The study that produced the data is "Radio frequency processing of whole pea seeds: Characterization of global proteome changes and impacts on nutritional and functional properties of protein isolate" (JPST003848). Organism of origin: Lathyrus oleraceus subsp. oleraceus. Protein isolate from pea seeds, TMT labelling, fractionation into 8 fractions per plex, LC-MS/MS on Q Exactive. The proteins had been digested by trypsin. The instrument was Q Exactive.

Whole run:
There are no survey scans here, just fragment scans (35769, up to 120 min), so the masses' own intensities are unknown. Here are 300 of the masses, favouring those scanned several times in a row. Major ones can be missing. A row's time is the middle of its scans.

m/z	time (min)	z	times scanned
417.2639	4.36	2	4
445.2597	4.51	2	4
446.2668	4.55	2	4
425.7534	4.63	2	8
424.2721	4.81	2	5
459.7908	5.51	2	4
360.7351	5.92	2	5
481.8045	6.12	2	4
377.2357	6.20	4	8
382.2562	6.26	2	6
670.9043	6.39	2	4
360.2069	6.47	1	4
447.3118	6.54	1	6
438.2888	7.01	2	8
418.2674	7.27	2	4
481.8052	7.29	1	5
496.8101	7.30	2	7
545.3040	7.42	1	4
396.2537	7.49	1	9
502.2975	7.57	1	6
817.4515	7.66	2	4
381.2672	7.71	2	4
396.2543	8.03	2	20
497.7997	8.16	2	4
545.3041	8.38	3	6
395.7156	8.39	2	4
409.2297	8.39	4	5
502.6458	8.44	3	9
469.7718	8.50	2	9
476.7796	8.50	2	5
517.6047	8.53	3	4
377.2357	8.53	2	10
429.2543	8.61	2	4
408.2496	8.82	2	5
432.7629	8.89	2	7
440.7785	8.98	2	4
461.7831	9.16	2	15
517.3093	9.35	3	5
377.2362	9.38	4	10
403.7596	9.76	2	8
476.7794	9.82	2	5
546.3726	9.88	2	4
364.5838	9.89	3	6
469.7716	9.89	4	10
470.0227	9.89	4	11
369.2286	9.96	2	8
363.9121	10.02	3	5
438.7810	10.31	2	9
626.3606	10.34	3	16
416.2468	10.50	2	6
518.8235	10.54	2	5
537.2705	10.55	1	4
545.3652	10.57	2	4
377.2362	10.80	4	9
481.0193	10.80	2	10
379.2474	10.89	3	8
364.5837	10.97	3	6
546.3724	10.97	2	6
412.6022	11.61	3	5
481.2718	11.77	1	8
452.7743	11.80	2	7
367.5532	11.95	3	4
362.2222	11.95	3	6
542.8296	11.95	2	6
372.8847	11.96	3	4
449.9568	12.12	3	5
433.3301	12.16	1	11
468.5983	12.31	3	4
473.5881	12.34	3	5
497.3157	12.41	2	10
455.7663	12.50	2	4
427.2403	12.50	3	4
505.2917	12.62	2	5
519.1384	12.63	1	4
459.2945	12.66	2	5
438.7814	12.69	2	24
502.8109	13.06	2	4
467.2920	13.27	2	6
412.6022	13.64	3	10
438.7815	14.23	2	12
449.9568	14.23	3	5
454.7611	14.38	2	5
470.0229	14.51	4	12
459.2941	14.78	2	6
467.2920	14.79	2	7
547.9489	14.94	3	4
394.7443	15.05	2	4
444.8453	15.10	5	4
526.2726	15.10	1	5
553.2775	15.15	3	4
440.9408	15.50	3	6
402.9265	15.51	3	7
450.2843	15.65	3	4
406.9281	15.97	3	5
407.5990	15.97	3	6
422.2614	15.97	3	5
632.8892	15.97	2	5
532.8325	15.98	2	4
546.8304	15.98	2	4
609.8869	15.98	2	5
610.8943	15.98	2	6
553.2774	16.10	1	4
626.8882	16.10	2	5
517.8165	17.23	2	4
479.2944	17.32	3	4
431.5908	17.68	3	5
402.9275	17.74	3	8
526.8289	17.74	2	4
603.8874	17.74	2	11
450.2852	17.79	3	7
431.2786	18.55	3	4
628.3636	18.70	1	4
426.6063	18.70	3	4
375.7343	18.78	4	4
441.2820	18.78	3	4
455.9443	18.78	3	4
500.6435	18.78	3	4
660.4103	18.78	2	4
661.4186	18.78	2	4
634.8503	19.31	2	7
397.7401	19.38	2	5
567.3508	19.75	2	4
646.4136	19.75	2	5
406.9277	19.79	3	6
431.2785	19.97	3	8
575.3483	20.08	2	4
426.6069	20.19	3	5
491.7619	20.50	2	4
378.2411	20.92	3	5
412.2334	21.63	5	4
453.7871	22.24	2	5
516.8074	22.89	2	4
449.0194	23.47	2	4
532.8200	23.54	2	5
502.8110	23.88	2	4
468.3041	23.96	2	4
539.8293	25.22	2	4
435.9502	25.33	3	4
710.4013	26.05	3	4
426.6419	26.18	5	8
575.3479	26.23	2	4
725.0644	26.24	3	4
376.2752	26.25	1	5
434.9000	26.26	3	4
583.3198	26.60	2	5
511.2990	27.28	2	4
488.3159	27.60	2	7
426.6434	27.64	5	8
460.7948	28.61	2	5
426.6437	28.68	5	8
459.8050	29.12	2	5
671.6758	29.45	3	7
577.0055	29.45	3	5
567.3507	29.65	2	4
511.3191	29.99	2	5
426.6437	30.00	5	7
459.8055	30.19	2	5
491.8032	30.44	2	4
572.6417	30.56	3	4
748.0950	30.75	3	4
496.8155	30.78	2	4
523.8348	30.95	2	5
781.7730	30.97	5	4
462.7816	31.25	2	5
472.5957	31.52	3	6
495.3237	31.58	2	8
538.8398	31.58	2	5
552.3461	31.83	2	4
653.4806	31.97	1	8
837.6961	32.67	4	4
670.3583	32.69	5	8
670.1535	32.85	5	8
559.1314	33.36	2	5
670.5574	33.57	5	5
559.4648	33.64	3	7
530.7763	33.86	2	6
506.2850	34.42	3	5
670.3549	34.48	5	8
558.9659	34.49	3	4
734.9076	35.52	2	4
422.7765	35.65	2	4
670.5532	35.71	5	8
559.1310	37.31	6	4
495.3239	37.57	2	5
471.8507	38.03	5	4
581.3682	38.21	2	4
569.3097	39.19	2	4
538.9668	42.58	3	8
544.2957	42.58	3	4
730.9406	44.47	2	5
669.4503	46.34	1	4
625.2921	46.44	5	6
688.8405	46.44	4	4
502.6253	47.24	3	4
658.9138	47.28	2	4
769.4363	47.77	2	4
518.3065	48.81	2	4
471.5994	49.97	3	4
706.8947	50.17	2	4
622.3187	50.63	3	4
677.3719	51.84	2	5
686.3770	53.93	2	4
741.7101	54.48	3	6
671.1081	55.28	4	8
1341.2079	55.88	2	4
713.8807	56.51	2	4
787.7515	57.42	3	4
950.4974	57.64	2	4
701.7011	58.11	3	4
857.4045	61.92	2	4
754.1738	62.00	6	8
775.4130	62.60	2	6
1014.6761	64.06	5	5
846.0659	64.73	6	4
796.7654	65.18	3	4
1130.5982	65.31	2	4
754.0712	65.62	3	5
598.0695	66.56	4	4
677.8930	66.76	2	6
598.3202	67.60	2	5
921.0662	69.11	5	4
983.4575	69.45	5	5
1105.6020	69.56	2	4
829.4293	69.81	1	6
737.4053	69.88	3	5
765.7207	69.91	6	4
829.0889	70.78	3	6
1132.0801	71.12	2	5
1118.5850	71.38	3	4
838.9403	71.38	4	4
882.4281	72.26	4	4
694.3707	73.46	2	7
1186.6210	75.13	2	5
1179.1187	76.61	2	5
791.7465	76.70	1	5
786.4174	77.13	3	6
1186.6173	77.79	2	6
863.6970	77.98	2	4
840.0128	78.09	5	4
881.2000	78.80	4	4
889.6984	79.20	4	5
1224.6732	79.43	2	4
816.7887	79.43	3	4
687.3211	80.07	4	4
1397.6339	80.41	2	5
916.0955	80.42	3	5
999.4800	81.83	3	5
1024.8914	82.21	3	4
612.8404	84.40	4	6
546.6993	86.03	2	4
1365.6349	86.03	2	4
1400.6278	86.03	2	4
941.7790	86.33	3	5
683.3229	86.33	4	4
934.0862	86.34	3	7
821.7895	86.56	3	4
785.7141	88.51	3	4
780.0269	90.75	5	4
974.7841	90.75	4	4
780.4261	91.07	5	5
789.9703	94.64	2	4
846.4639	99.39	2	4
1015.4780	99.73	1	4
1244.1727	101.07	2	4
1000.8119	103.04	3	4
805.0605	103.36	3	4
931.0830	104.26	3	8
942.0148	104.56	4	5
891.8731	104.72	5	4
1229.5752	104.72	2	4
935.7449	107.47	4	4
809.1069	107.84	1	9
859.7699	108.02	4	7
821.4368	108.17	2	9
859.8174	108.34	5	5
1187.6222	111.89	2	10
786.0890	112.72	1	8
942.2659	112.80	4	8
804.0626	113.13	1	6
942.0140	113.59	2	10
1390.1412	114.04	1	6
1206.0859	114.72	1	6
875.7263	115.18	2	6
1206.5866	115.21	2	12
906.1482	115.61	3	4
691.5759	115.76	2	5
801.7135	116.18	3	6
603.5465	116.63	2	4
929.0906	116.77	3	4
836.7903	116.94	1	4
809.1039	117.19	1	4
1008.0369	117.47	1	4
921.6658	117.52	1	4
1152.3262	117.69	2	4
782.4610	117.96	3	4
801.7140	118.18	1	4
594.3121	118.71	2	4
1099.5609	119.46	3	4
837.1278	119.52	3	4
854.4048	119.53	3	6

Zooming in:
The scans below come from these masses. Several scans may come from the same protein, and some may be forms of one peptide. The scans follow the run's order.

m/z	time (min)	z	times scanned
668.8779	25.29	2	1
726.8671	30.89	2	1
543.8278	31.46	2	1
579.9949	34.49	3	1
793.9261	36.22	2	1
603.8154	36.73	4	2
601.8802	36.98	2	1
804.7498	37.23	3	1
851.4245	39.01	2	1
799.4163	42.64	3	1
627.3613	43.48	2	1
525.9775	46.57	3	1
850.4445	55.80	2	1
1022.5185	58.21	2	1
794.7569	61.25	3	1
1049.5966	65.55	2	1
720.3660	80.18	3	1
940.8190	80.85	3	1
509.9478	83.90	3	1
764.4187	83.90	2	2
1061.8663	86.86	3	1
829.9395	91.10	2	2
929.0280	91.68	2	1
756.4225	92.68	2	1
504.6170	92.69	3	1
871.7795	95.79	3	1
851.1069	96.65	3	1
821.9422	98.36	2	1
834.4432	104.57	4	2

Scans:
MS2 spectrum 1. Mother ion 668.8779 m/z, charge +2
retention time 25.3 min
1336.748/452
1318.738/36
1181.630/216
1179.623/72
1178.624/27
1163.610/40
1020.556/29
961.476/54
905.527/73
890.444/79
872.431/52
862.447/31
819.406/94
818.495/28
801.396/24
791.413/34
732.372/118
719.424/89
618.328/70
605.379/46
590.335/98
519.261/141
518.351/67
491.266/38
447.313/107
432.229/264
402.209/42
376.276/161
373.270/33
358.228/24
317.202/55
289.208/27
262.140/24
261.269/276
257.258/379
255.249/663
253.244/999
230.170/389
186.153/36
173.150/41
Assigned peaks: 1336.75 = prec, 230.17 = whole tag, 432.23 = b2, 376.28 = y1, 519.26 = b3, 732.37 = b5, 447.31 = y2, 590.34 = a4, 819.41 = b6, 719.42 = y5, 890.44 = b7, 905.53 = y7, 618.33 = b4, 518.35 = y3, 317.20 = b1, 961.48 = b8, 872.43 = b7-18, 605.38 = y4, 491.27 = a3, 791.41 = a6, 862.45 = a7, 1020.56 = y8, 818.50 = y6, 289.21 = a1, 801.40 = b6-18
ID: (+229.16)-SDSVNSAAK(+229.16) (confidence 99%)
From: Oxalate--CoA ligase (KIW84_012863, A0A9D5GWX9)

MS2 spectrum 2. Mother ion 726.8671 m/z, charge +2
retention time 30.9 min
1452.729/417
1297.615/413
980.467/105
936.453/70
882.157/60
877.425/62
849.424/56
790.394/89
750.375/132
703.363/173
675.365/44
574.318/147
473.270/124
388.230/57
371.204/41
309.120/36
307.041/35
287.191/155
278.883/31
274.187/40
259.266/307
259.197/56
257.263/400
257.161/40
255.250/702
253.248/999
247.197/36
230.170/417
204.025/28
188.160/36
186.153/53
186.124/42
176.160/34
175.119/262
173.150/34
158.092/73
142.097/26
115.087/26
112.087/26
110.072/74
Assigned peaks: 1452.73 = prec, 230.17 = whole tag, 175.12 = y1, 703.36 = b4, 287.19 = b1, 574.32 = b3, 750.38 = y7, 473.27 = b2, 980.47 = y9, 790.39 = b5, 158.09 = y1-17, 877.43 = b6, 388.23 = y3, 849.42 = a6, 259.20 = a1, 675.37 = a4, 371.20 = y3-17, 257.16 = y2-17, 274.19 = y2, 112.09 = immonium R-17
ID: (+229.16)-GWTESSSTNVR (confidence 99%)
From: Coatomer subunit alpha (KIW84_064712, A0A9D4WCI4)

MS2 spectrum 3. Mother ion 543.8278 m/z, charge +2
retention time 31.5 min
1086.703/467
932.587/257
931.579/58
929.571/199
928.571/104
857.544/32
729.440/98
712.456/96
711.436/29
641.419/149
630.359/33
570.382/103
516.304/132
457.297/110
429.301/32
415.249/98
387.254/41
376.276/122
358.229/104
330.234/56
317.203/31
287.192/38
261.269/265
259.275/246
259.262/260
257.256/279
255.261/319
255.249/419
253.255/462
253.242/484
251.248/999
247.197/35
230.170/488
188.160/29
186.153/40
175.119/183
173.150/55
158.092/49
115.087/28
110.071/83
Assigned peaks: 230.17 = whole tag, 175.12 = y1, 641.42 = b4, 457.30 = b2, 358.23 = b1, 570.38 = b3, 712.46 = b5, 330.23 = a1, 158.09 = y1-17, 630.36 = y6, 429.30 = a2
ID: (+229.16)-QVLAAAER (confidence 90%)
From: Coatomer subunit alpha (KIW84_064712, A0A9D4WCI4)

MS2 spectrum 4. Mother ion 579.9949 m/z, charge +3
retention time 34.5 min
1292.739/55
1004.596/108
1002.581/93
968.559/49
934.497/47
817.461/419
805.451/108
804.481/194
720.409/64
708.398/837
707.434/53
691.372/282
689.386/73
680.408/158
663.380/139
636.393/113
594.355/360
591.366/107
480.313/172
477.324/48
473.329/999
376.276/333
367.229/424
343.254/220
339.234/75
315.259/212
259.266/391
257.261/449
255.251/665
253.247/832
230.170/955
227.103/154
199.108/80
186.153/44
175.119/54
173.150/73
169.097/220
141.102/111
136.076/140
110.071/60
Assigned peaks: 473.33 = y2, 230.17 = whole tag, 708.40 = b4, 367.23 = b1, 594.36 = b3, 376.28 = y1, 691.37 = b4-17, 169.10 = int(PA), 804.48 = y5, 480.31 = b2, 680.41 = a4, 227.10 = int(PE), 136.08 = immonium Y, 636.39 = y3, 141.10 = int(PA-28), 805.45 = b5, 199.11 = int(PE-28), 339.23 = a1, 110.07 = immonium H, 707.43 = y4, 934.50 = b6
ID: (+229.16)-HLNNPEPAYPK(+229.16) (confidence 99%)
From: Oxalate--CoA ligase (KIW84_012863, A0A9D5GWX9)

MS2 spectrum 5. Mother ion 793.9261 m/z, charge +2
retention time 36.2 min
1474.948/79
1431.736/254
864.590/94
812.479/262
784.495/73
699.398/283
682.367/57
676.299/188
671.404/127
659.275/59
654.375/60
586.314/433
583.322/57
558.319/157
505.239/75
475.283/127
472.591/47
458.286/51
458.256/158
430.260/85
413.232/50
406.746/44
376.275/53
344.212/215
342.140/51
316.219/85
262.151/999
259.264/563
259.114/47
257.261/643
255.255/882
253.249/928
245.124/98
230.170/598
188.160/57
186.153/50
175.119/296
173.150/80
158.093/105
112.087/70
Assigned peaks: 262.15 = y2, 230.17 = whole tag, 586.31 = b3, 175.12 = y1, 699.40 = b4, 812.48 = b5, 344.21 = b1, 676.30 = y7, 458.26 = b2, 558.32 = a3, 671.40 = a4, 158.09 = y1-17, 245.12 = y2-17, 430.26 = a2, 316.22 = a1, 505.24 = y5, 112.09 = immonium R-17, 659.28 = y7-17, 682.37 = b4-17
ID: (+229.16)-NNQLLVGNAGDSR (confidence 99%)
From: protein-serine/threonine phosphatase (KIW84_051137, A0A9D4WNS0)

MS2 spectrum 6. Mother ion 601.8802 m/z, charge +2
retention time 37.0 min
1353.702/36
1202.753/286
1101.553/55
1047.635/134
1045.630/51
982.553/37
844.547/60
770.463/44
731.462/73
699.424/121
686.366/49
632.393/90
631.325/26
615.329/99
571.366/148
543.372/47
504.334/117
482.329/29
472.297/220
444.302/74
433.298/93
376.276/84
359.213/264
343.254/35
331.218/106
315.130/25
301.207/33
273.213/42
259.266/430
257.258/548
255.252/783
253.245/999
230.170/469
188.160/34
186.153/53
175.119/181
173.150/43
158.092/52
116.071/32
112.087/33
Assigned peaks: 230.17 = whole tag, 1202.75 = prec, 359.21 = b1, 472.30 = b2, 571.37 = b3, 699.42 = b4, 504.33 = y3, 331.22 = a1, 433.30 = y2, 632.39 = y4, 376.28 = y1, 444.30 = a2, 731.46 = y5, 844.55 = y6, 543.37 = a3, 770.46 = b5
ID: (+229.16)-ELVQAGK(+229.16) (confidence 99%)
From: Transaldolase (KIW84_036279, A0A9D5B6T3)

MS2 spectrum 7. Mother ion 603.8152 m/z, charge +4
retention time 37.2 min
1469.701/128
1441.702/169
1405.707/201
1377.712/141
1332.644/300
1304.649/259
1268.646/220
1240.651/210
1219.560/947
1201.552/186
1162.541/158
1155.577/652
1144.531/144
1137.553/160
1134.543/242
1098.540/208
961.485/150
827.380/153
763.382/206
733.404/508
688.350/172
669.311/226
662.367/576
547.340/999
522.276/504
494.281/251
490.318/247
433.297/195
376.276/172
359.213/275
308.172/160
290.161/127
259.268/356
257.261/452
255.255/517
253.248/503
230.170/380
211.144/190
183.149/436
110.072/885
Assigned peaks: 547.34 = y4, 1219.56 = b9, 110.07 = immonium H, 662.37 = y5, 733.40 = y6, 522.28 = b2, 183.15 = int(PL-28), 230.17 = whole tag, 1332.64 = b10, 359.21 = b1, 1304.65 = a10, 494.28 = a2, 490.32 = y3, 1134.54 = a8, 669.31 = b3, 1268.65 = b10-64, 1098.54 = b8-64, 763.38 = b5-64, 1405.71 = b11-64, 433.30 = y2, 211.14 = int(PL), 1201.55 = b9-18, 376.28 = y1, 1441.70 = a11, 308.17 = int(HGI), 1162.54 = b8, 827.38 = b5, 961.49 = b7-64, 1144.53 = b8-18, 1469.70 = b11
ID: (+229.16)-EYM(+15.99)TGPTHGIHPLAN(+0.98)GGGK(+229.16) (confidence 99%)
From: Oil body-associated protein 1A (KIW84_052913, A0A9D4WRN6)

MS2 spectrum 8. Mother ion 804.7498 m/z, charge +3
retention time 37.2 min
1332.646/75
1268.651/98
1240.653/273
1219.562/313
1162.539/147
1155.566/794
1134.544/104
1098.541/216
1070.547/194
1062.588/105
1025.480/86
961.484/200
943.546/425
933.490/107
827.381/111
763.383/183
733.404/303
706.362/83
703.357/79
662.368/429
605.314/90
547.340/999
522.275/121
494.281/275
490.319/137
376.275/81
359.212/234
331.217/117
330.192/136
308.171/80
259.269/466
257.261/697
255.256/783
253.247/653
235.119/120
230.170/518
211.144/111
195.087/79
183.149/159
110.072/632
Same neutral mass as scan 7, at another charge and at about the same time. The peaks in common include scan 7's b8, b9, b10, y1, y3, y4, y5 and y6.
Assigned peaks: 547.34 = y4, 1155.57 = b9-64, 110.07 = immonium H, 230.17 = whole tag, 662.37 = y5, 943.55 = y8, 1219.56 = b9, 733.40 = y6, 494.28 = a2, 359.21 = b1, 1098.54 = b8-64, 961.48 = b7-64, 763.38 = b5-64, 183.15 = int(PL-28), 1162.54 = b8, 490.32 = y3, 522.28 = b2, 235.12 = int(HP), 331.22 = a1, 827.38 = b5, 211.14 = int(PL), 1134.54 = a8, 1268.65 = b10-64, 605.31 = b3-64, 1025.48 = b7, 706.36 = b4-64, 376.28 = y1, 308.17 = int(HGI), 195.09 = int(HG), 1332.65 = b10
ID: (+229.16)-EYM(+15.99)TGPTHGIHPLAN(+0.98)GGGK(+229.16) (confidence 98%)
From: Oil body-associated protein 1A (KIW84_052913, A0A9D4WRN6)

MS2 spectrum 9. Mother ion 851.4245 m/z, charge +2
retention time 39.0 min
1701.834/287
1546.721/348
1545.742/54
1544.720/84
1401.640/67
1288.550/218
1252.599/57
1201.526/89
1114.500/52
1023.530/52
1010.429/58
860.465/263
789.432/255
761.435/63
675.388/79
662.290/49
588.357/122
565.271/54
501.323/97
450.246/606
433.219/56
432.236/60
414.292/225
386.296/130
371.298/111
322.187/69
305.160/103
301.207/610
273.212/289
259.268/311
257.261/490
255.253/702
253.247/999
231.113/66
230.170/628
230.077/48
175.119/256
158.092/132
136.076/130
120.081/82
Assigned peaks: 230.17 = whole tag, 301.21 = b1, 450.25 = y3, 273.21 = a1, 1701.83 = prec, 860.47 = b7, 175.12 = y1, 789.43 = b6, 414.29 = b2, 1288.55 = y11, 158.09 = y1-17, 386.30 = a2, 136.08 = immonium Y, 588.36 = b4, 305.16 = y2-17, 501.32 = b3, 1201.53 = y10, 120.08 = immonium F, 675.39 = b5, 322.19 = y2, 1401.64 = y12, 761.44 = a6, 432.24 = y3-18, 1010.43 = y8-17, 1252.60 = b10, 433.22 = y3-17, 565.27 = y4, 1114.50 = y9, 1023.53 = b8, 662.29 = y5-17, 230.08 = int(ND)
ID: (+229.16)-AISSSNAYNDQFR (confidence 99%)
From: Transaldolase (KIW84_036279, A0A9D5B6T3)

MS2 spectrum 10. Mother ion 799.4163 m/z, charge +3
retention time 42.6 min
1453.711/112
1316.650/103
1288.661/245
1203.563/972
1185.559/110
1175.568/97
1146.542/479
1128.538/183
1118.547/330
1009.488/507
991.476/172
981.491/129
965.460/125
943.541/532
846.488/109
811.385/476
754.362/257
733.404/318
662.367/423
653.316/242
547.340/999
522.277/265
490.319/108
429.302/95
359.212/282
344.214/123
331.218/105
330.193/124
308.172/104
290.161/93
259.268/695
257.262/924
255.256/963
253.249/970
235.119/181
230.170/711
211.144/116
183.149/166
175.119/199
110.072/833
Relative to scan 8, the neutral mass is about 16.00 Da lighter. Recurring here: that scan's b1, b2, y3, y4, y5, y6 and y8. Moved by the same mass: that scan's b5 to 811.39, b7 to 1009.49, b8 to 1146.54, b9 to 1203.56, b10 to 1316.65.
Assigned peaks: 547.34 = y4, 1203.56 = b9, 110.07 = immonium H, 230.17 = whole tag, 943.54 = y8, 1009.49 = b7, 1146.54 = b8, 811.39 = b5, 662.37 = y5, 1118.55 = a8, 733.40 = y6, 359.21 = b1, 522.28 = b2, 754.36 = b4, 1288.66 = a10, 653.32 = b3, 1128.54 = b8-18, 235.12 = int(HP), 991.48 = b7-18, 183.15 = int(PL-28), 981.49 = a7, 211.14 = int(PL), 1453.71 = b11, 1185.56 = b9-18, 846.49 = y7, 490.32 = y3, 331.22 = a1, 308.17 = int(HGI), 1316.65 = b10, 1175.57 = a9
ID: (+229.16)-EYMTGPTHGIHPLAN(+0.98)GGGK(+229.16) (confidence 99%)
From: Oil body-associated protein 1A (KIW84_052913, A0A9D4WRN6)

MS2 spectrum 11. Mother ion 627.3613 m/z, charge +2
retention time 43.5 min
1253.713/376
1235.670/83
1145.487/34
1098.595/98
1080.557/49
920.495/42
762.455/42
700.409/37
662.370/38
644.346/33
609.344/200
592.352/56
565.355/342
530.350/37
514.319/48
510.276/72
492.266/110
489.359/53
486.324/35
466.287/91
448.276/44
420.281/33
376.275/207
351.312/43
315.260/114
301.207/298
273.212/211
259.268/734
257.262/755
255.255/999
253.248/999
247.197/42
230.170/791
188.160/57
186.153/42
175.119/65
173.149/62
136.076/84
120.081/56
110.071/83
Assigned peaks: 230.17 = whole tag, 1253.71 = prec, 376.28 = y1, 492.27 = b2, 120.08 = immonium F, 592.35 = y3, 762.46 = y5, 662.37 = b4
ID: (+229.16)-FDAVSEK(+229.16) (confidence 80%)
From: MGS-like domain-containing protein (KIW84_056180, A0A9D5AKZ2), if the peptide is right

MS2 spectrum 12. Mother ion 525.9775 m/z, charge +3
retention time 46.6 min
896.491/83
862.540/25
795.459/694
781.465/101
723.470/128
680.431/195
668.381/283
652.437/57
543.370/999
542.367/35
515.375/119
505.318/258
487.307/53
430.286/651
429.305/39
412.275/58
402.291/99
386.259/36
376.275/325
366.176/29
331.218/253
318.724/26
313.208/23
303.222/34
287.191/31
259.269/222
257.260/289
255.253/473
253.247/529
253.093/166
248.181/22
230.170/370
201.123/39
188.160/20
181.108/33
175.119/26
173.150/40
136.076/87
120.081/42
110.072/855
Assigned peaks: 543.37 = b3, 110.07 = immonium H, 795.46 = b5, 430.29 = b2, 230.17 = whole tag, 376.28 = y1, 668.38 = y3, 505.32 = y2, 331.22 = b1, 680.43 = b4, 253.09 = int(HD), 515.38 = a3, 781.47 = y4, 402.29 = a2, 136.08 = immonium Y, 896.49 = y5, 412.28 = b2-18, 652.44 = a4, 487.31 = y2-18, 303.22 = a1, 366.18 = int(LHD)
ID: (+229.16)-TVLHDLYEK(+229.16) (confidence 99%)
From: Transaldolase (KIW84_036279, A0A9D5B6T3)

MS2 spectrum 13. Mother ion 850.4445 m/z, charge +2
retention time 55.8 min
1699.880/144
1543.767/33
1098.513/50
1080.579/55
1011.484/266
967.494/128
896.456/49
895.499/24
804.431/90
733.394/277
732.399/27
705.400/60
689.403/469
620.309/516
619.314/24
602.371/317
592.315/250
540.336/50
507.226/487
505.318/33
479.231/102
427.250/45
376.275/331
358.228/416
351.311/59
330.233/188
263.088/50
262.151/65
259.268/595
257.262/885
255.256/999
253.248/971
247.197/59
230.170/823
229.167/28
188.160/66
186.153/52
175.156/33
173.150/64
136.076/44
Assigned peaks: 230.17 = whole tag, 620.31 = b3, 507.23 = b2, 689.40 = y4, 358.23 = b1, 376.28 = y1, 602.37 = y3, 733.39 = b4, 1011.48 = b6, 592.32 = a3, 330.23 = a1, 1699.88 = prec, 967.49 = y6, 479.23 = a2, 804.43 = y5, 705.40 = a4, 1080.58 = y7, 263.09 = int(C[+45.9877]L), 1098.51 = b7, 896.46 = b5, 136.08 = immonium Y, 505.32 = y2
ID: [+229.1629]-QC[+45.9877]LIYDSPEK[+229.1629] (confidence 90%)
From: Oil body-associated protein 1A (KIW84_052913, A0A9D4WRN6)

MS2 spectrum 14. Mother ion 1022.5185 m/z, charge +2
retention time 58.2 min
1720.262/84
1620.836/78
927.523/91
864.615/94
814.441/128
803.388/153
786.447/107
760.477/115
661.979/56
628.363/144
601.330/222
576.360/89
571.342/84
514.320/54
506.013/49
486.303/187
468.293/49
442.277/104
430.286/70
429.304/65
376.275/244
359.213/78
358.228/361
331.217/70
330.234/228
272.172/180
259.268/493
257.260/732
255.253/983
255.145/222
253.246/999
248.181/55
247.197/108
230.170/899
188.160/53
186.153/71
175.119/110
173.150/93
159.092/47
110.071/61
Assigned peaks: 230.17 = whole tag, 358.23 = b1, 330.23 = a1, 255.15 = y2-17, 601.33 = y5, 486.30 = y4, 272.17 = y2, 803.39 = y7, 628.36 = b5, 814.44 = b6, 175.12 = y1, 786.45 = a6, 927.52 = b7, 571.34 = b4, 429.30 = a2, 514.32 = b3, 468.29 = y4-18, 159.09 = immonium W
ID: (+229.16)-QVGGGWLAQDSDDLTPR (confidence 99%)
From: MGS-like domain-containing protein (KIW84_056180, A0A9D5AKZ2)

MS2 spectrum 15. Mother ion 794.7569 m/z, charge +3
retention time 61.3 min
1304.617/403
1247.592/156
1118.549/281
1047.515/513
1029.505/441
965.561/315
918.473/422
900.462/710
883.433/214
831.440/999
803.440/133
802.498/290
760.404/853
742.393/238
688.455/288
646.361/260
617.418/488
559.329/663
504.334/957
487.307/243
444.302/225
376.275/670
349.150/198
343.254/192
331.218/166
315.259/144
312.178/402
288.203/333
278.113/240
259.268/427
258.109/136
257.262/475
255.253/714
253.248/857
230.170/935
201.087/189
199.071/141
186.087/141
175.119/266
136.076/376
Assigned peaks: 831.44 = b6, 504.33 = y2, 230.17 = whole tag, 760.40 = b5, 900.46 = b7-18, 376.28 = y1, 559.33 = b3, 1047.52 = b8, 617.42 = y3, 1029.51 = b8-18, 918.47 = b7, 1304.62 = b11, 136.08 = immonium Y, 965.56 = y6, 802.50 = y5, 688.46 = y4, 1118.55 = b9, 646.36 = b4, 487.31 = y2-17, 278.11 = int(YN), 742.39 = b5-18, 444.30 = b2, 349.15 = int(YNA), 201.09 = int(EA), 331.22 = b1, 1247.59 = b10, 186.09 = int(NA), 258.11 = int(AEG), 803.44 = a6
ID: (+229.16)-TIDSNASEAEGIYNAIQK(+229.16) (confidence 99%)
From: Transaldolase (KIW84_036279, A0A9D5B6T3)

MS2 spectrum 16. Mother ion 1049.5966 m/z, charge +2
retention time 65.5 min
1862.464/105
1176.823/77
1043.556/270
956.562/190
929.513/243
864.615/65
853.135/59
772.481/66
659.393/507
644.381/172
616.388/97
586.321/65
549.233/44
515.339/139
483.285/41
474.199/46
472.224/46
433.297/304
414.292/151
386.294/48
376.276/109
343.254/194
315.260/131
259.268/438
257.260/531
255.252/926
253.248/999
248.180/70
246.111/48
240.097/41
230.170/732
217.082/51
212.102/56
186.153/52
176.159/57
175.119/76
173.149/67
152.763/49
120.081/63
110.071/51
Assigned peaks: 230.17 = whole tag, 659.39 = y4, 433.30 = y2, 1043.56 = b8, 929.51 = b7, 343.25 = b1, 956.56 = y7, 644.38 = b4, 414.29 = b2, 515.34 = b3, 315.26 = a1, 376.28 = y1, 616.39 = a4, 772.48 = y5, 386.29 = a2
ID: (+229.16)-LATELGDNVPSLPEGK(+229.16) (confidence 99%)
From: Coatomer subunit alpha (KIW84_064712, A0A9D4WCI4)

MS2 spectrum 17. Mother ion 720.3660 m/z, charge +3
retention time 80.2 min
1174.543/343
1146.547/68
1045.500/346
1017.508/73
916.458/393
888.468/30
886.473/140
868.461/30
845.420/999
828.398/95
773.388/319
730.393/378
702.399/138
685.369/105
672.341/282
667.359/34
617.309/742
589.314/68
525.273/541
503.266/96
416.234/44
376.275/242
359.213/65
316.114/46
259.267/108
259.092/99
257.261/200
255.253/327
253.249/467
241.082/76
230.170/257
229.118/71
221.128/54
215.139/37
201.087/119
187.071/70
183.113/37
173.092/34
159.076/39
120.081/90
Assigned peaks: 845.42 = b6, 617.31 = b4, 525.27 = y2, 916.46 = b7, 730.39 = b5, 1045.50 = b8, 1174.54 = b9, 773.39 = y4, 672.34 = y3, 230.17 = whole tag, 376.28 = y1, 886.47 = y5, 702.40 = a5, 201.09 = int(AE), 259.09 = int(EE), 503.27 = b3, 828.40 = b6-17, 120.08 = immonium F, 241.08 = int(EE-18), 1017.51 = a8, 229.12 = int(ID), 187.07 = int(DA), 589.31 = a4, 1146.55 = a9, 359.21 = b1, 316.11 = int(DAE), 416.23 = b2, 159.08 = int(DA-28), 215.14 = int(LT), 173.09 = int(AE-28), 868.46 = y5-18, 888.47 = a7
ID: [+229.1629]-EGSNIDAEEVLTFC[+45.9877]K[+229.1629] (confidence 90%)
From: Oxalate--CoA ligase (KIW84_012863, A0A9D5GWX9)

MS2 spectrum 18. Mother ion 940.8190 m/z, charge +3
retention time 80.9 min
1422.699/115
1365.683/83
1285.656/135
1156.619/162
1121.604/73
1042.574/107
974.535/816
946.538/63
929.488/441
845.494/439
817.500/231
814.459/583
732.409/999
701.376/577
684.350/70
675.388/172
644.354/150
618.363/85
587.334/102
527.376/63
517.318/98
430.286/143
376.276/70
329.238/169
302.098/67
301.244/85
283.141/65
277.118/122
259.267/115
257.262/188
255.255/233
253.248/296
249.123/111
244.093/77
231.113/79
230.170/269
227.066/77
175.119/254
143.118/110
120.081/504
Assigned peaks: 732.41 = b6, 974.54 = b8, 814.46 = y8, 701.38 = y7, 120.08 = immonium F, 929.49 = y9, 845.49 = b7, 230.17 = whole tag, 175.12 = y1, 817.50 = a7, 675.39 = b5, 329.24 = b1, 1156.62 = y11, 644.35 = y6, 430.29 = b2, 1285.66 = y12, 277.12 = int(EF), 1422.70 = b12, 249.12 = int(EF-28), 1042.57 = y10, 587.33 = y5, 517.32 = b3, 301.24 = a1, 618.36 = b4, 1365.68 = b11, 244.09 = int(EN), 1121.60 = b9, 684.35 = y7-17, 302.10 = int(EDG), 283.14 = int(GGPA), 946.54 = a8
ID: (+229.16)-VTSTGGIEFEDGIENIDIGGPAMIR (confidence 99%)
From: MGS-like domain-containing protein (KIW84_056180, A0A9D5AKZ2)

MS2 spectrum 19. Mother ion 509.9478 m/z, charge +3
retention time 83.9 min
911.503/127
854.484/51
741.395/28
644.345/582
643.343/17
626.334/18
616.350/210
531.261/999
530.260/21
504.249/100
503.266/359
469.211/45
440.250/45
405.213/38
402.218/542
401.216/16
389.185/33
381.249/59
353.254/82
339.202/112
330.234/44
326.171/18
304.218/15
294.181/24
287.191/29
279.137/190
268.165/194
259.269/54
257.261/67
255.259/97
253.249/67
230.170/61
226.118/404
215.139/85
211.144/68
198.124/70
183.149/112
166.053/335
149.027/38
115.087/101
Assigned peaks: 531.26 = b3, 644.35 = b4, 402.22 = b2, 226.12 = int(PQ), 503.27 = a3, 166.05 = y1, 616.35 = a4, 268.17 = int(PLG), 279.14 = y2, 911.50 = b7, 183.15 = int(LP-28), 339.20 = int(IPQ), 504.25 = y4, 215.14 = y2-64, 198.12 = int(PQ-28), 211.14 = int(LP), 230.17 = whole tag, 381.25 = int(LPLG), 854.48 = b6, 440.25 = y4-64, 389.19 = y3-18, 287.19 = b1, 741.40 = b5, 626.33 = b4-18
ID: (+229.16)-GDELPLGIPQLM(+15.99) (confidence 99%)
From: Oil body-associated protein 1A (KIW84_052913, A0A9D4WRN6)

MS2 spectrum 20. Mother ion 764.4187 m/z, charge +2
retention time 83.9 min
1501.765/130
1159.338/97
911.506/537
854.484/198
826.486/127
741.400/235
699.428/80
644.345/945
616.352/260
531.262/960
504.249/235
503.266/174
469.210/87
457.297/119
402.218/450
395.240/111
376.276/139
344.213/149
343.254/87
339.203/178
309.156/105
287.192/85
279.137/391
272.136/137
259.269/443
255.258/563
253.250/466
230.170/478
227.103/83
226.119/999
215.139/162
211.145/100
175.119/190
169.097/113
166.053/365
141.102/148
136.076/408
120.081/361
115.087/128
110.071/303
Same neutral mass as scan 19, at another charge and at about the same time. Shared peaks include scan 19's b3, b4, b5, b6, b7, y1, y2 and y4.
Assigned peaks: 226.12 = int(PQ), 531.26 = b3, 644.35 = b4, 911.51 = b7, 230.17 = whole tag, 402.22 = b2, 279.14 = y2, 166.05 = y1, 616.35 = a4, 741.40 = b5, 504.25 = y4, 854.48 = b6, 339.20 = int(IPQ), 503.27 = a3, 215.14 = y2-64, 826.49 = a6, 211.15 = int(LP), 287.19 = b1
ID: (+229.16)-GDELPLGIPQLM(+15.99) (confidence 99%)
From: Oil body-associated protein 1A (KIW84_052913, A0A9D4WRN6)

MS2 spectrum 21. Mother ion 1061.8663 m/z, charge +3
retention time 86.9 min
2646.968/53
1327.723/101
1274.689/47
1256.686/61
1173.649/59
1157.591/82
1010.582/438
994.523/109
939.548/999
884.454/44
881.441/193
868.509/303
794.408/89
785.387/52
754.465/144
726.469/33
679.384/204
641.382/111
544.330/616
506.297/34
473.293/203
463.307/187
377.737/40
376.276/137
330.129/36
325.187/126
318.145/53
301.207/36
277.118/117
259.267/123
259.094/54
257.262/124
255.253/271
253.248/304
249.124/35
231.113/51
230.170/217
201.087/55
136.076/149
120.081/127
Assigned peaks: 939.55 = b8, 544.33 = b4, 1010.58 = b9, 868.51 = b7, 230.17 = whole tag, 679.38 = y4, 473.29 = b3, 881.44 = y6, 463.31 = y2, 136.08 = immonium Y, 754.47 = b6, 376.28 = y1, 120.08 = immonium F, 325.19 = int(PLN), 277.12 = int(EF), 641.38 = b5, 994.52 = y7, 1327.72 = b12-18, 794.41 = y5, 1157.59 = y8, 1256.69 = b11-18, 1173.65 = b10, 201.09 = int(AE), 259.09 = int(EE), 1274.69 = b11, 330.13 = int(AEE), 301.21 = b1, 249.12 = int(EF-28), 726.47 = a6
ID: (+229.16)-ATAAPLNAAYTAEEFEFYLSDSESK(+229.16) (confidence 99%)
From: Oxalate--CoA ligase (KIW84_012863, A0A9D5GWX9)

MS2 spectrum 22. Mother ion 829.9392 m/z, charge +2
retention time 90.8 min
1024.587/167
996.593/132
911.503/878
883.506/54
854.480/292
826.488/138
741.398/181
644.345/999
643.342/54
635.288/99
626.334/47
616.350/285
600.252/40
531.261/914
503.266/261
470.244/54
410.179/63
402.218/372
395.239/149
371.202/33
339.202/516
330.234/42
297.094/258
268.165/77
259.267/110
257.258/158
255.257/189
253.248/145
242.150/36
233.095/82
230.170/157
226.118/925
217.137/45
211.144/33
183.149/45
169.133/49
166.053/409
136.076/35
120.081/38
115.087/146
Relative to scan 20, the neutral mass is about 131.04 Da heavier. Recurring here: that scan's b2, b3, b4, b5, b6, b7 and y1. Moved by the same mass: scan 20's y2 to 410.18 (y3 here), y4 to 635.29 (y5 here).
Assigned peaks: 644.35 = b4, 226.12 = int(PQ), 531.26 = b3, 911.50 = b7, 339.20 = int(IPQ), 166.05 = y1, 402.22 = b2, 854.48 = b6, 616.35 = a4, 503.27 = a3, 297.09 = y2, 741.40 = b5, 1024.59 = b8, 230.17 = whole tag, 826.49 = a6, 996.59 = a8, 635.29 = y5, 233.10 = y2-64, 268.17 = int(PLG), 410.18 = y3, 883.51 = a7, 470.24 = int(PQLM), 626.33 = b4-18, 183.15 = int(LP-28), 242.15 = int(QL), 211.14 = int(LP)
ID: (+229.16)-GDELPLGIPQLMM(+15.99) (confidence 75%); alternatively (+229.16)-GDELPLGIPQLM(+15.99)M (confidence 20%)
Too few site-determining ions to place the modification firmly.
From: Oil body-associated protein 1A (KIW84_052913, A0A9D4WRN6)

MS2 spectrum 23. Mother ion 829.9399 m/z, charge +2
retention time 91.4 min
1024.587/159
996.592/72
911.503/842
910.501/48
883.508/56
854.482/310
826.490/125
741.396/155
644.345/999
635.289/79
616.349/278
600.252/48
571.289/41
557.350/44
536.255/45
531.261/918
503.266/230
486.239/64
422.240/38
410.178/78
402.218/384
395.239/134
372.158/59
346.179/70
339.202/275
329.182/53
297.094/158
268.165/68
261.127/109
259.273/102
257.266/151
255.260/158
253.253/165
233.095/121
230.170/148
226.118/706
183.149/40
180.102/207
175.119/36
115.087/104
Compared with scan 20, the neutral mass is about 131.04 Da heavier. The peaks in common include scan 20's b2, b3, b4, b5, b6 and b7. Moved by the same mass: scan 20's y1 to 297.09 (y2 here), y2 to 410.18 (y3 here), y4 to 635.29 (y5 here).
Assigned peaks: 644.35 = b4, 531.26 = b3, 911.50 = b7, 226.12 = int(PQ), 402.22 = b2, 854.48 = b6, 616.35 = a4, 339.20 = int(IPQ), 503.27 = a3, 1024.59 = b8, 297.09 = y2, 741.40 = b5, 230.17 = whole tag, 826.49 = a6, 233.10 = y2-64, 261.13 = int(LM(+15.99)), 635.29 = y5, 410.18 = y3, 996.59 = a8, 346.18 = y3-64, 268.17 = int(PLG), 486.24 = int(PQLM(+15.99)), 883.51 = a7, 571.29 = y5-64
ID: (+229.16)-GDELPLGIPQLM(+15.99)M (confidence 90%); alternatively (+229.16)-GDELPLGIPQLMM(+15.99) (confidence 5%)
Too few site-determining ions to place the modification firmly.
From: Oil body-associated protein 1A (KIW84_052913, A0A9D4WRN6)

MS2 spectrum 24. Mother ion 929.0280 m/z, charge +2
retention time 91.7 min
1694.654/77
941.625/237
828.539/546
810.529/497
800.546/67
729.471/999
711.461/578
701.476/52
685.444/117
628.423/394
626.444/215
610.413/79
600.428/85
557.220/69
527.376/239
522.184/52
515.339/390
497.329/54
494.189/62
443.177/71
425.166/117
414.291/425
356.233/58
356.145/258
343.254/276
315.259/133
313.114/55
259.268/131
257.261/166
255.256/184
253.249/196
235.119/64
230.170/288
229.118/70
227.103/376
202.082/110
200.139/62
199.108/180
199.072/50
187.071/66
Assigned peaks: 729.47 = b5, 711.46 = b5-18, 828.54 = b6, 810.53 = b6-18, 414.29 = b2, 628.42 = b4, 515.34 = b3, 227.10 = int(PE), 230.17 = whole tag, 343.25 = b1, 356.15 = int(PEE), 941.63 = b7, 199.11 = int(PE-28), 315.26 = a1, 202.08 = int(SN), 600.43 = a4, 610.41 = b4-18, 443.18 = int(PEES), 229.12 = y2-18, 557.22 = int(PEESN), 800.55 = a6, 497.33 = b3-18, 701.48 = a5
ID: (+229.16)-LATLTVIPEESNLDL (confidence 99%)
From: Protease Do-like 14 (KIW84_030530, A0A9D4XSM4)

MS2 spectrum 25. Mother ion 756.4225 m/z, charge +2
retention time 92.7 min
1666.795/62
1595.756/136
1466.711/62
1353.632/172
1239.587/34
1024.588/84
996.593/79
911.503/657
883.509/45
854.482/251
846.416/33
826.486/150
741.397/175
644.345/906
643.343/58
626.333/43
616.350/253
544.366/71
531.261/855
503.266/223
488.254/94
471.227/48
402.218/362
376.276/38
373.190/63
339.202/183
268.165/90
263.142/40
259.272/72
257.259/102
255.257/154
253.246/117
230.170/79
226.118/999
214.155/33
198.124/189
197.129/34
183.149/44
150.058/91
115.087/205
Relative to scan 19, this peptide measures about 15.99 Da lighter. The peaks in common include that scan's b2, b3, b4, b5, b6 and b7. Shifted by that mass: that scan's y1 to 150.06, y2 to 263.14, y4 to 488.25.
Assigned peaks: 226.12 = int(PQ), 644.35 = b4, 531.26 = b3, 911.50 = b7, 402.22 = b2, 616.35 = a4, 854.48 = b6, 503.27 = a3, 198.12 = int(PQ-28), 339.20 = int(IPQ), 741.40 = b5, 826.49 = a6, 488.25 = y4, 150.06 = y1, 268.17 = int(PLG), 1024.59 = b8, 230.17 = whole tag, 996.59 = a8, 373.19 = y3-18, 471.23 = y4-17, 883.51 = a7, 626.33 = b4-18, 263.14 = y2
ID: (+229.16)-GDELPLGIPQLM (confidence 99%)
From: Oil body-associated protein 1A (KIW84_052913, A0A9D4WRN6)

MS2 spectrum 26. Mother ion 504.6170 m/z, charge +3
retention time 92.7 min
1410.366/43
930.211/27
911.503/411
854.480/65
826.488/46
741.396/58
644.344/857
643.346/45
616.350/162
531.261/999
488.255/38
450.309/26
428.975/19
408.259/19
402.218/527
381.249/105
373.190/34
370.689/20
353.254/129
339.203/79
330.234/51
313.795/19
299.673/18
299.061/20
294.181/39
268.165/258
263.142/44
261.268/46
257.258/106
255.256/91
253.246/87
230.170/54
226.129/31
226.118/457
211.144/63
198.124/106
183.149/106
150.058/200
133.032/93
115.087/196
The same neutral mass as scan 25, in a different charge state and at about the same time. The peaks in common include that scan's b3, b4, b5, b6, b7, y1, y2 and y4.
Assigned peaks: 531.26 = b3, 644.34 = b4, 402.22 = b2, 226.12 = int(PQ), 911.50 = b7, 268.17 = int(PLG), 150.06 = y1, 616.35 = a4, 198.12 = int(PQ-28), 183.15 = int(LP-28), 381.25 = int(LPLG), 339.20 = int(IPQ), 854.48 = b6, 211.14 = int(LP), 741.40 = b5, 230.17 = whole tag, 826.49 = a6, 263.14 = y2, 488.26 = y4, 373.19 = y3-18
ID: (+229.16)-GDELPLGIPQLM (confidence 99%)
From: Oil body-associated protein 1A (KIW84_052913, A0A9D4WRN6)

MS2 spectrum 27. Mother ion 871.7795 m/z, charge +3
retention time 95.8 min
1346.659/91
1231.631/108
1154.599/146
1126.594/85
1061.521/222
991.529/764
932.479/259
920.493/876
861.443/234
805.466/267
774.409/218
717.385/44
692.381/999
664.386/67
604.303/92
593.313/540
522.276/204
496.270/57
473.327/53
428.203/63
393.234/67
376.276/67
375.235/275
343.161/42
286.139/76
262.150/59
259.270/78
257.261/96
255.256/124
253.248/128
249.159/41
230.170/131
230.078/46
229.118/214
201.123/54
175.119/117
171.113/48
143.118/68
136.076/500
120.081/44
Assigned peaks: 692.38 = b4, 920.49 = b6, 991.53 = b7, 593.31 = b3, 136.08 = immonium Y, 375.24 = y3, 805.47 = b5, 932.48 = y9, 861.44 = y8, 1061.52 = y10, 774.41 = y7, 229.12 = int(ID), 522.28 = b2, 1154.60 = b8, 230.17 = whole tag, 175.12 = y1, 1231.63 = y12, 604.30 = y5, 1346.66 = y13, 1126.59 = a8, 286.14 = int(LDG), 143.12 = int(AV-28), 393.23 = b1, 664.39 = a4, 262.15 = y2, 201.12 = int(LS), 171.11 = int(AV), 230.08 = int(ND), 717.39 = y6, 343.16 = int(LND)
ID: (+229.16)-YEAVIDAYLDGLEASGLNDLSR (confidence 99%)
From: Transaldolase (KIW84_036279, A0A9D5B6T3)

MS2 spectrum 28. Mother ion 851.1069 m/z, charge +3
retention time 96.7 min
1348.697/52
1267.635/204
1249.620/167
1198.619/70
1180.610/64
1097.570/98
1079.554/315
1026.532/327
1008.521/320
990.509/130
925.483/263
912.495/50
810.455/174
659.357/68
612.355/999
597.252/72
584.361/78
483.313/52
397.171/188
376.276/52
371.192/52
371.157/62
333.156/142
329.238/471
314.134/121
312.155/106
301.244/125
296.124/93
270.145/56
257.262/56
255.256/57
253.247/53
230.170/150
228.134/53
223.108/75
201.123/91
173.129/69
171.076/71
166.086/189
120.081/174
Assigned peaks: 612.36 = b4, 329.24 = b1, 1026.53 = b8, 1008.52 = b8-18, 1079.55 = b9-18, 925.48 = b7, 1267.64 = b11-18, 166.09 = y1, 120.08 = immonium F, 810.46 = b6, 1249.62 = y12-17, 230.17 = whole tag, 333.16 = y3-18, 301.24 = a1, 314.13 = int(PTD), 1097.57 = b9, 296.12 = int(PTD-18), 201.12 = int(TV), 584.36 = a4, 223.11 = y2, 597.25 = int(PGEPTD), 1198.62 = b10, 173.13 = int(TV-28), 1180.61 = b10-18, 228.13 = int(VQ), 483.31 = b3
ID: (+229.16)-VPGEPTDTATSVVETVTSTVQGF (confidence 90%)
From: Oil body-associated protein 1A (KIW84_052913, A0A9D4WRN6)

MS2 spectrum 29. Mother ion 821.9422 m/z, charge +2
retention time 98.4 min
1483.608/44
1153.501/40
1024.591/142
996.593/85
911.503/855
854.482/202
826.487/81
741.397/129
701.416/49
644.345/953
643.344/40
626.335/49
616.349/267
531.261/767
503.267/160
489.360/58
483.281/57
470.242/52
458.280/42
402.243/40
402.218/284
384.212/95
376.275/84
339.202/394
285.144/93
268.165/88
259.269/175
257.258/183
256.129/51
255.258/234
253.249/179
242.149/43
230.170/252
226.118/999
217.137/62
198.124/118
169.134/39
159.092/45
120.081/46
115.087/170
Relative to scan 23, the neutral mass is about 16.00 Da lighter. Recurring here: scan 23's b2, b3, b4, b5, b6, b7 and b8.
Assigned peaks: 226.12 = int(PQ), 644.35 = b4, 911.50 = b7, 531.26 = b3, 339.20 = int(IPQ), 402.22 = b2, 616.35 = a4, 230.17 = whole tag, 854.48 = b6, 503.27 = a3, 1024.59 = b8, 741.40 = b5, 198.12 = int(PQ-28), 384.21 = b2-18, 268.17 = int(PLG), 996.59 = a8, 826.49 = a6, 470.24 = int(PQLM), 626.34 = b4-18, 242.15 = int(QL)
ID: (+229.16)-GDELPLGIPQLMM (confidence 99%)
From: Oil body-associated protein 1A (KIW84_052913, A0A9D4WRN6)

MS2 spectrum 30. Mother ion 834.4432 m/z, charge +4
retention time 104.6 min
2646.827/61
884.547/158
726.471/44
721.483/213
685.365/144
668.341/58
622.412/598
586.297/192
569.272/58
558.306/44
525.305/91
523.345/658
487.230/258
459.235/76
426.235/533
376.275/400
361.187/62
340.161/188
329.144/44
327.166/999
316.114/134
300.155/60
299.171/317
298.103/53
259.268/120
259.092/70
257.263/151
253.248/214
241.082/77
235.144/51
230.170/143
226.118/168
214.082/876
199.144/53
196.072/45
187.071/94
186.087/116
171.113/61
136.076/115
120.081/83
Assigned peaks: none
ID: none found

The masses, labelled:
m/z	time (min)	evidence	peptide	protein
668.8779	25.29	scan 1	(+229.16)-SDSVNSAAK(+229.16)	Oxalate--CoA ligase (A0A9D5GWX9)
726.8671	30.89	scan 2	(+229.16)-GWTESSSTNVR	Coatomer subunit alpha (A0A9D4WCI4)
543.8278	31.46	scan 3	(+229.16)-QVLAAAER	Coatomer subunit alpha (A0A9D4WCI4)
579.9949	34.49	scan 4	(+229.16)-HLNNPEPAYPK(+229.16)	Oxalate--CoA ligase (A0A9D5GWX9)
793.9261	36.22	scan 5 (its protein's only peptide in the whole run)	(+229.16)-NNQLLVGNAGDSR	protein-serine/threonine phosphatase (A0A9D4WNS0) (rests on one peptide)
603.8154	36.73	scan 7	(+229.16)-EYM(+15.99)TGPTHGIHPLAN(+0.98)GGGK(+229.16)	Oil body-associated protein 1A (A0A9D4WRN6)
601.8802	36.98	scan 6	(+229.16)-ELVQAGK(+229.16)	Transaldolase (A0A9D5B6T3)
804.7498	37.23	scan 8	(+229.16)-EYM(+15.99)TGPTHGIHPLAN(+0.98)GGGK(+229.16)	Oil body-associated protein 1A (A0A9D4WRN6)
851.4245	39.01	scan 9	(+229.16)-AISSSNAYNDQFR	Transaldolase (A0A9D5B6T3)
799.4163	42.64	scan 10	(+229.16)-EYMTGPTHGIHPLAN(+0.98)GGGK(+229.16)	Oil body-associated protein 1A (A0A9D4WRN6)
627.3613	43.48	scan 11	(+229.16)-FDAVSEK(+229.16) (uncertain)	MGS-like domain-containing protein (A0A9D5AKZ2), if the peptide is right
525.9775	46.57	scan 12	(+229.16)-TVLHDLYEK(+229.16)	Transaldolase (A0A9D5B6T3)
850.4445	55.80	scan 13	[+229.1629]-QC[+45.9877]LIYDSPEK[+229.1629]	Oil body-associated protein 1A (A0A9D4WRN6)
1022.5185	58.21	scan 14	(+229.16)-QVGGGWLAQDSDDLTPR	MGS-like domain-containing protein (A0A9D5AKZ2)
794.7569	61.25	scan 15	(+229.16)-TIDSNASEAEGIYNAIQK(+229.16)	Transaldolase (A0A9D5B6T3)
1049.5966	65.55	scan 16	(+229.16)-LATELGDNVPSLPEGK(+229.16)	Coatomer subunit alpha (A0A9D4WCI4)
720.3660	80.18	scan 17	[+229.1629]-EGSNIDAEEVLTFC[+45.9877]K[+229.1629]	Oxalate--CoA ligase (A0A9D5GWX9)
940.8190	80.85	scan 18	(+229.16)-VTSTGGIEFEDGIENIDIGGPAMIR	MGS-like domain-containing protein (A0A9D5AKZ2)
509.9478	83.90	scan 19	(+229.16)-GDELPLGIPQLM(+15.99)	Oil body-associated protein 1A (A0A9D4WRN6)
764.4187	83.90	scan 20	(+229.16)-GDELPLGIPQLM(+15.99)	Oil body-associated protein 1A (A0A9D4WRN6)
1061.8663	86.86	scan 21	(+229.16)-ATAAPLNAAYTAEEFEFYLSDSESK(+229.16)	Oxalate--CoA ligase (A0A9D5GWX9)
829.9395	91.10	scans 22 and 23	(+229.16)-GDELPLGIPQLM(+15.99)M (site uncertain)	Oil body-associated protein 1A (A0A9D4WRN6)
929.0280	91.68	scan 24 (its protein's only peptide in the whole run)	(+229.16)-LATLTVIPEESNLDL	Protease Do-like 14 (A0A9D4XSM4) (rests on one peptide)
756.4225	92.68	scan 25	(+229.16)-GDELPLGIPQLM	Oil body-associated protein 1A (A0A9D4WRN6)
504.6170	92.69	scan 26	(+229.16)-GDELPLGIPQLM	Oil body-associated protein 1A (A0A9D4WRN6)
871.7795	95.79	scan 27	(+229.16)-YEAVIDAYLDGLEASGLNDLSR	Transaldolase (A0A9D5B6T3)
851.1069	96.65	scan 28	(+229.16)-VPGEPTDTATSVVETVTSTVQGF	Oil body-associated protein 1A (A0A9D4WRN6)
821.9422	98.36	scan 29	(+229.16)-GDELPLGIPQLMM	Oil body-associated protein 1A (A0A9D4WRN6)
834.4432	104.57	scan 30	unknown	-

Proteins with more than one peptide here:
- Scans 1, 4, 17 and 21: 4 peptides of Oxalate--CoA ligase (KIW84_012863, A0A9D5GWX9). These scans cover residues 81-105, 155-163, 278-288 and 468-482 of its 521 residues.
- Scans 2, 3 and 16: 3 peptides of Coatomer subunit alpha (KIW84_064712, A0A9D4WCI4). These scans cover residues 775-790, 981-991 and 1137-1144 of its 1218 residues.
- Scans 6, 9, 12, 15 and 27: 5 peptides of Transaldolase (KIW84_036279, A0A9D5B6T3). These scans cover residues 80-88, 126-145, 246-267 and 383-400 of its 452 residues.
- Scans 7, 8, 10, 13, 19, 20, 22, 23, 25, 26, 28 and 29: 5 peptides of Oil body-associated protein 1A (KIW84_052913, A0A9D4WRN6). These scans cover residues 10-32, 71-80, 152-164 and 196-214 of its 239 residues.
- Scans 14 and 18: 2 peptides of MGS-like domain-containing protein (KIW84_056180, A0A9D5AKZ2). These scans cover residues 186-210 and 455-471 of its 602 residues. Scan 11 may belong here too.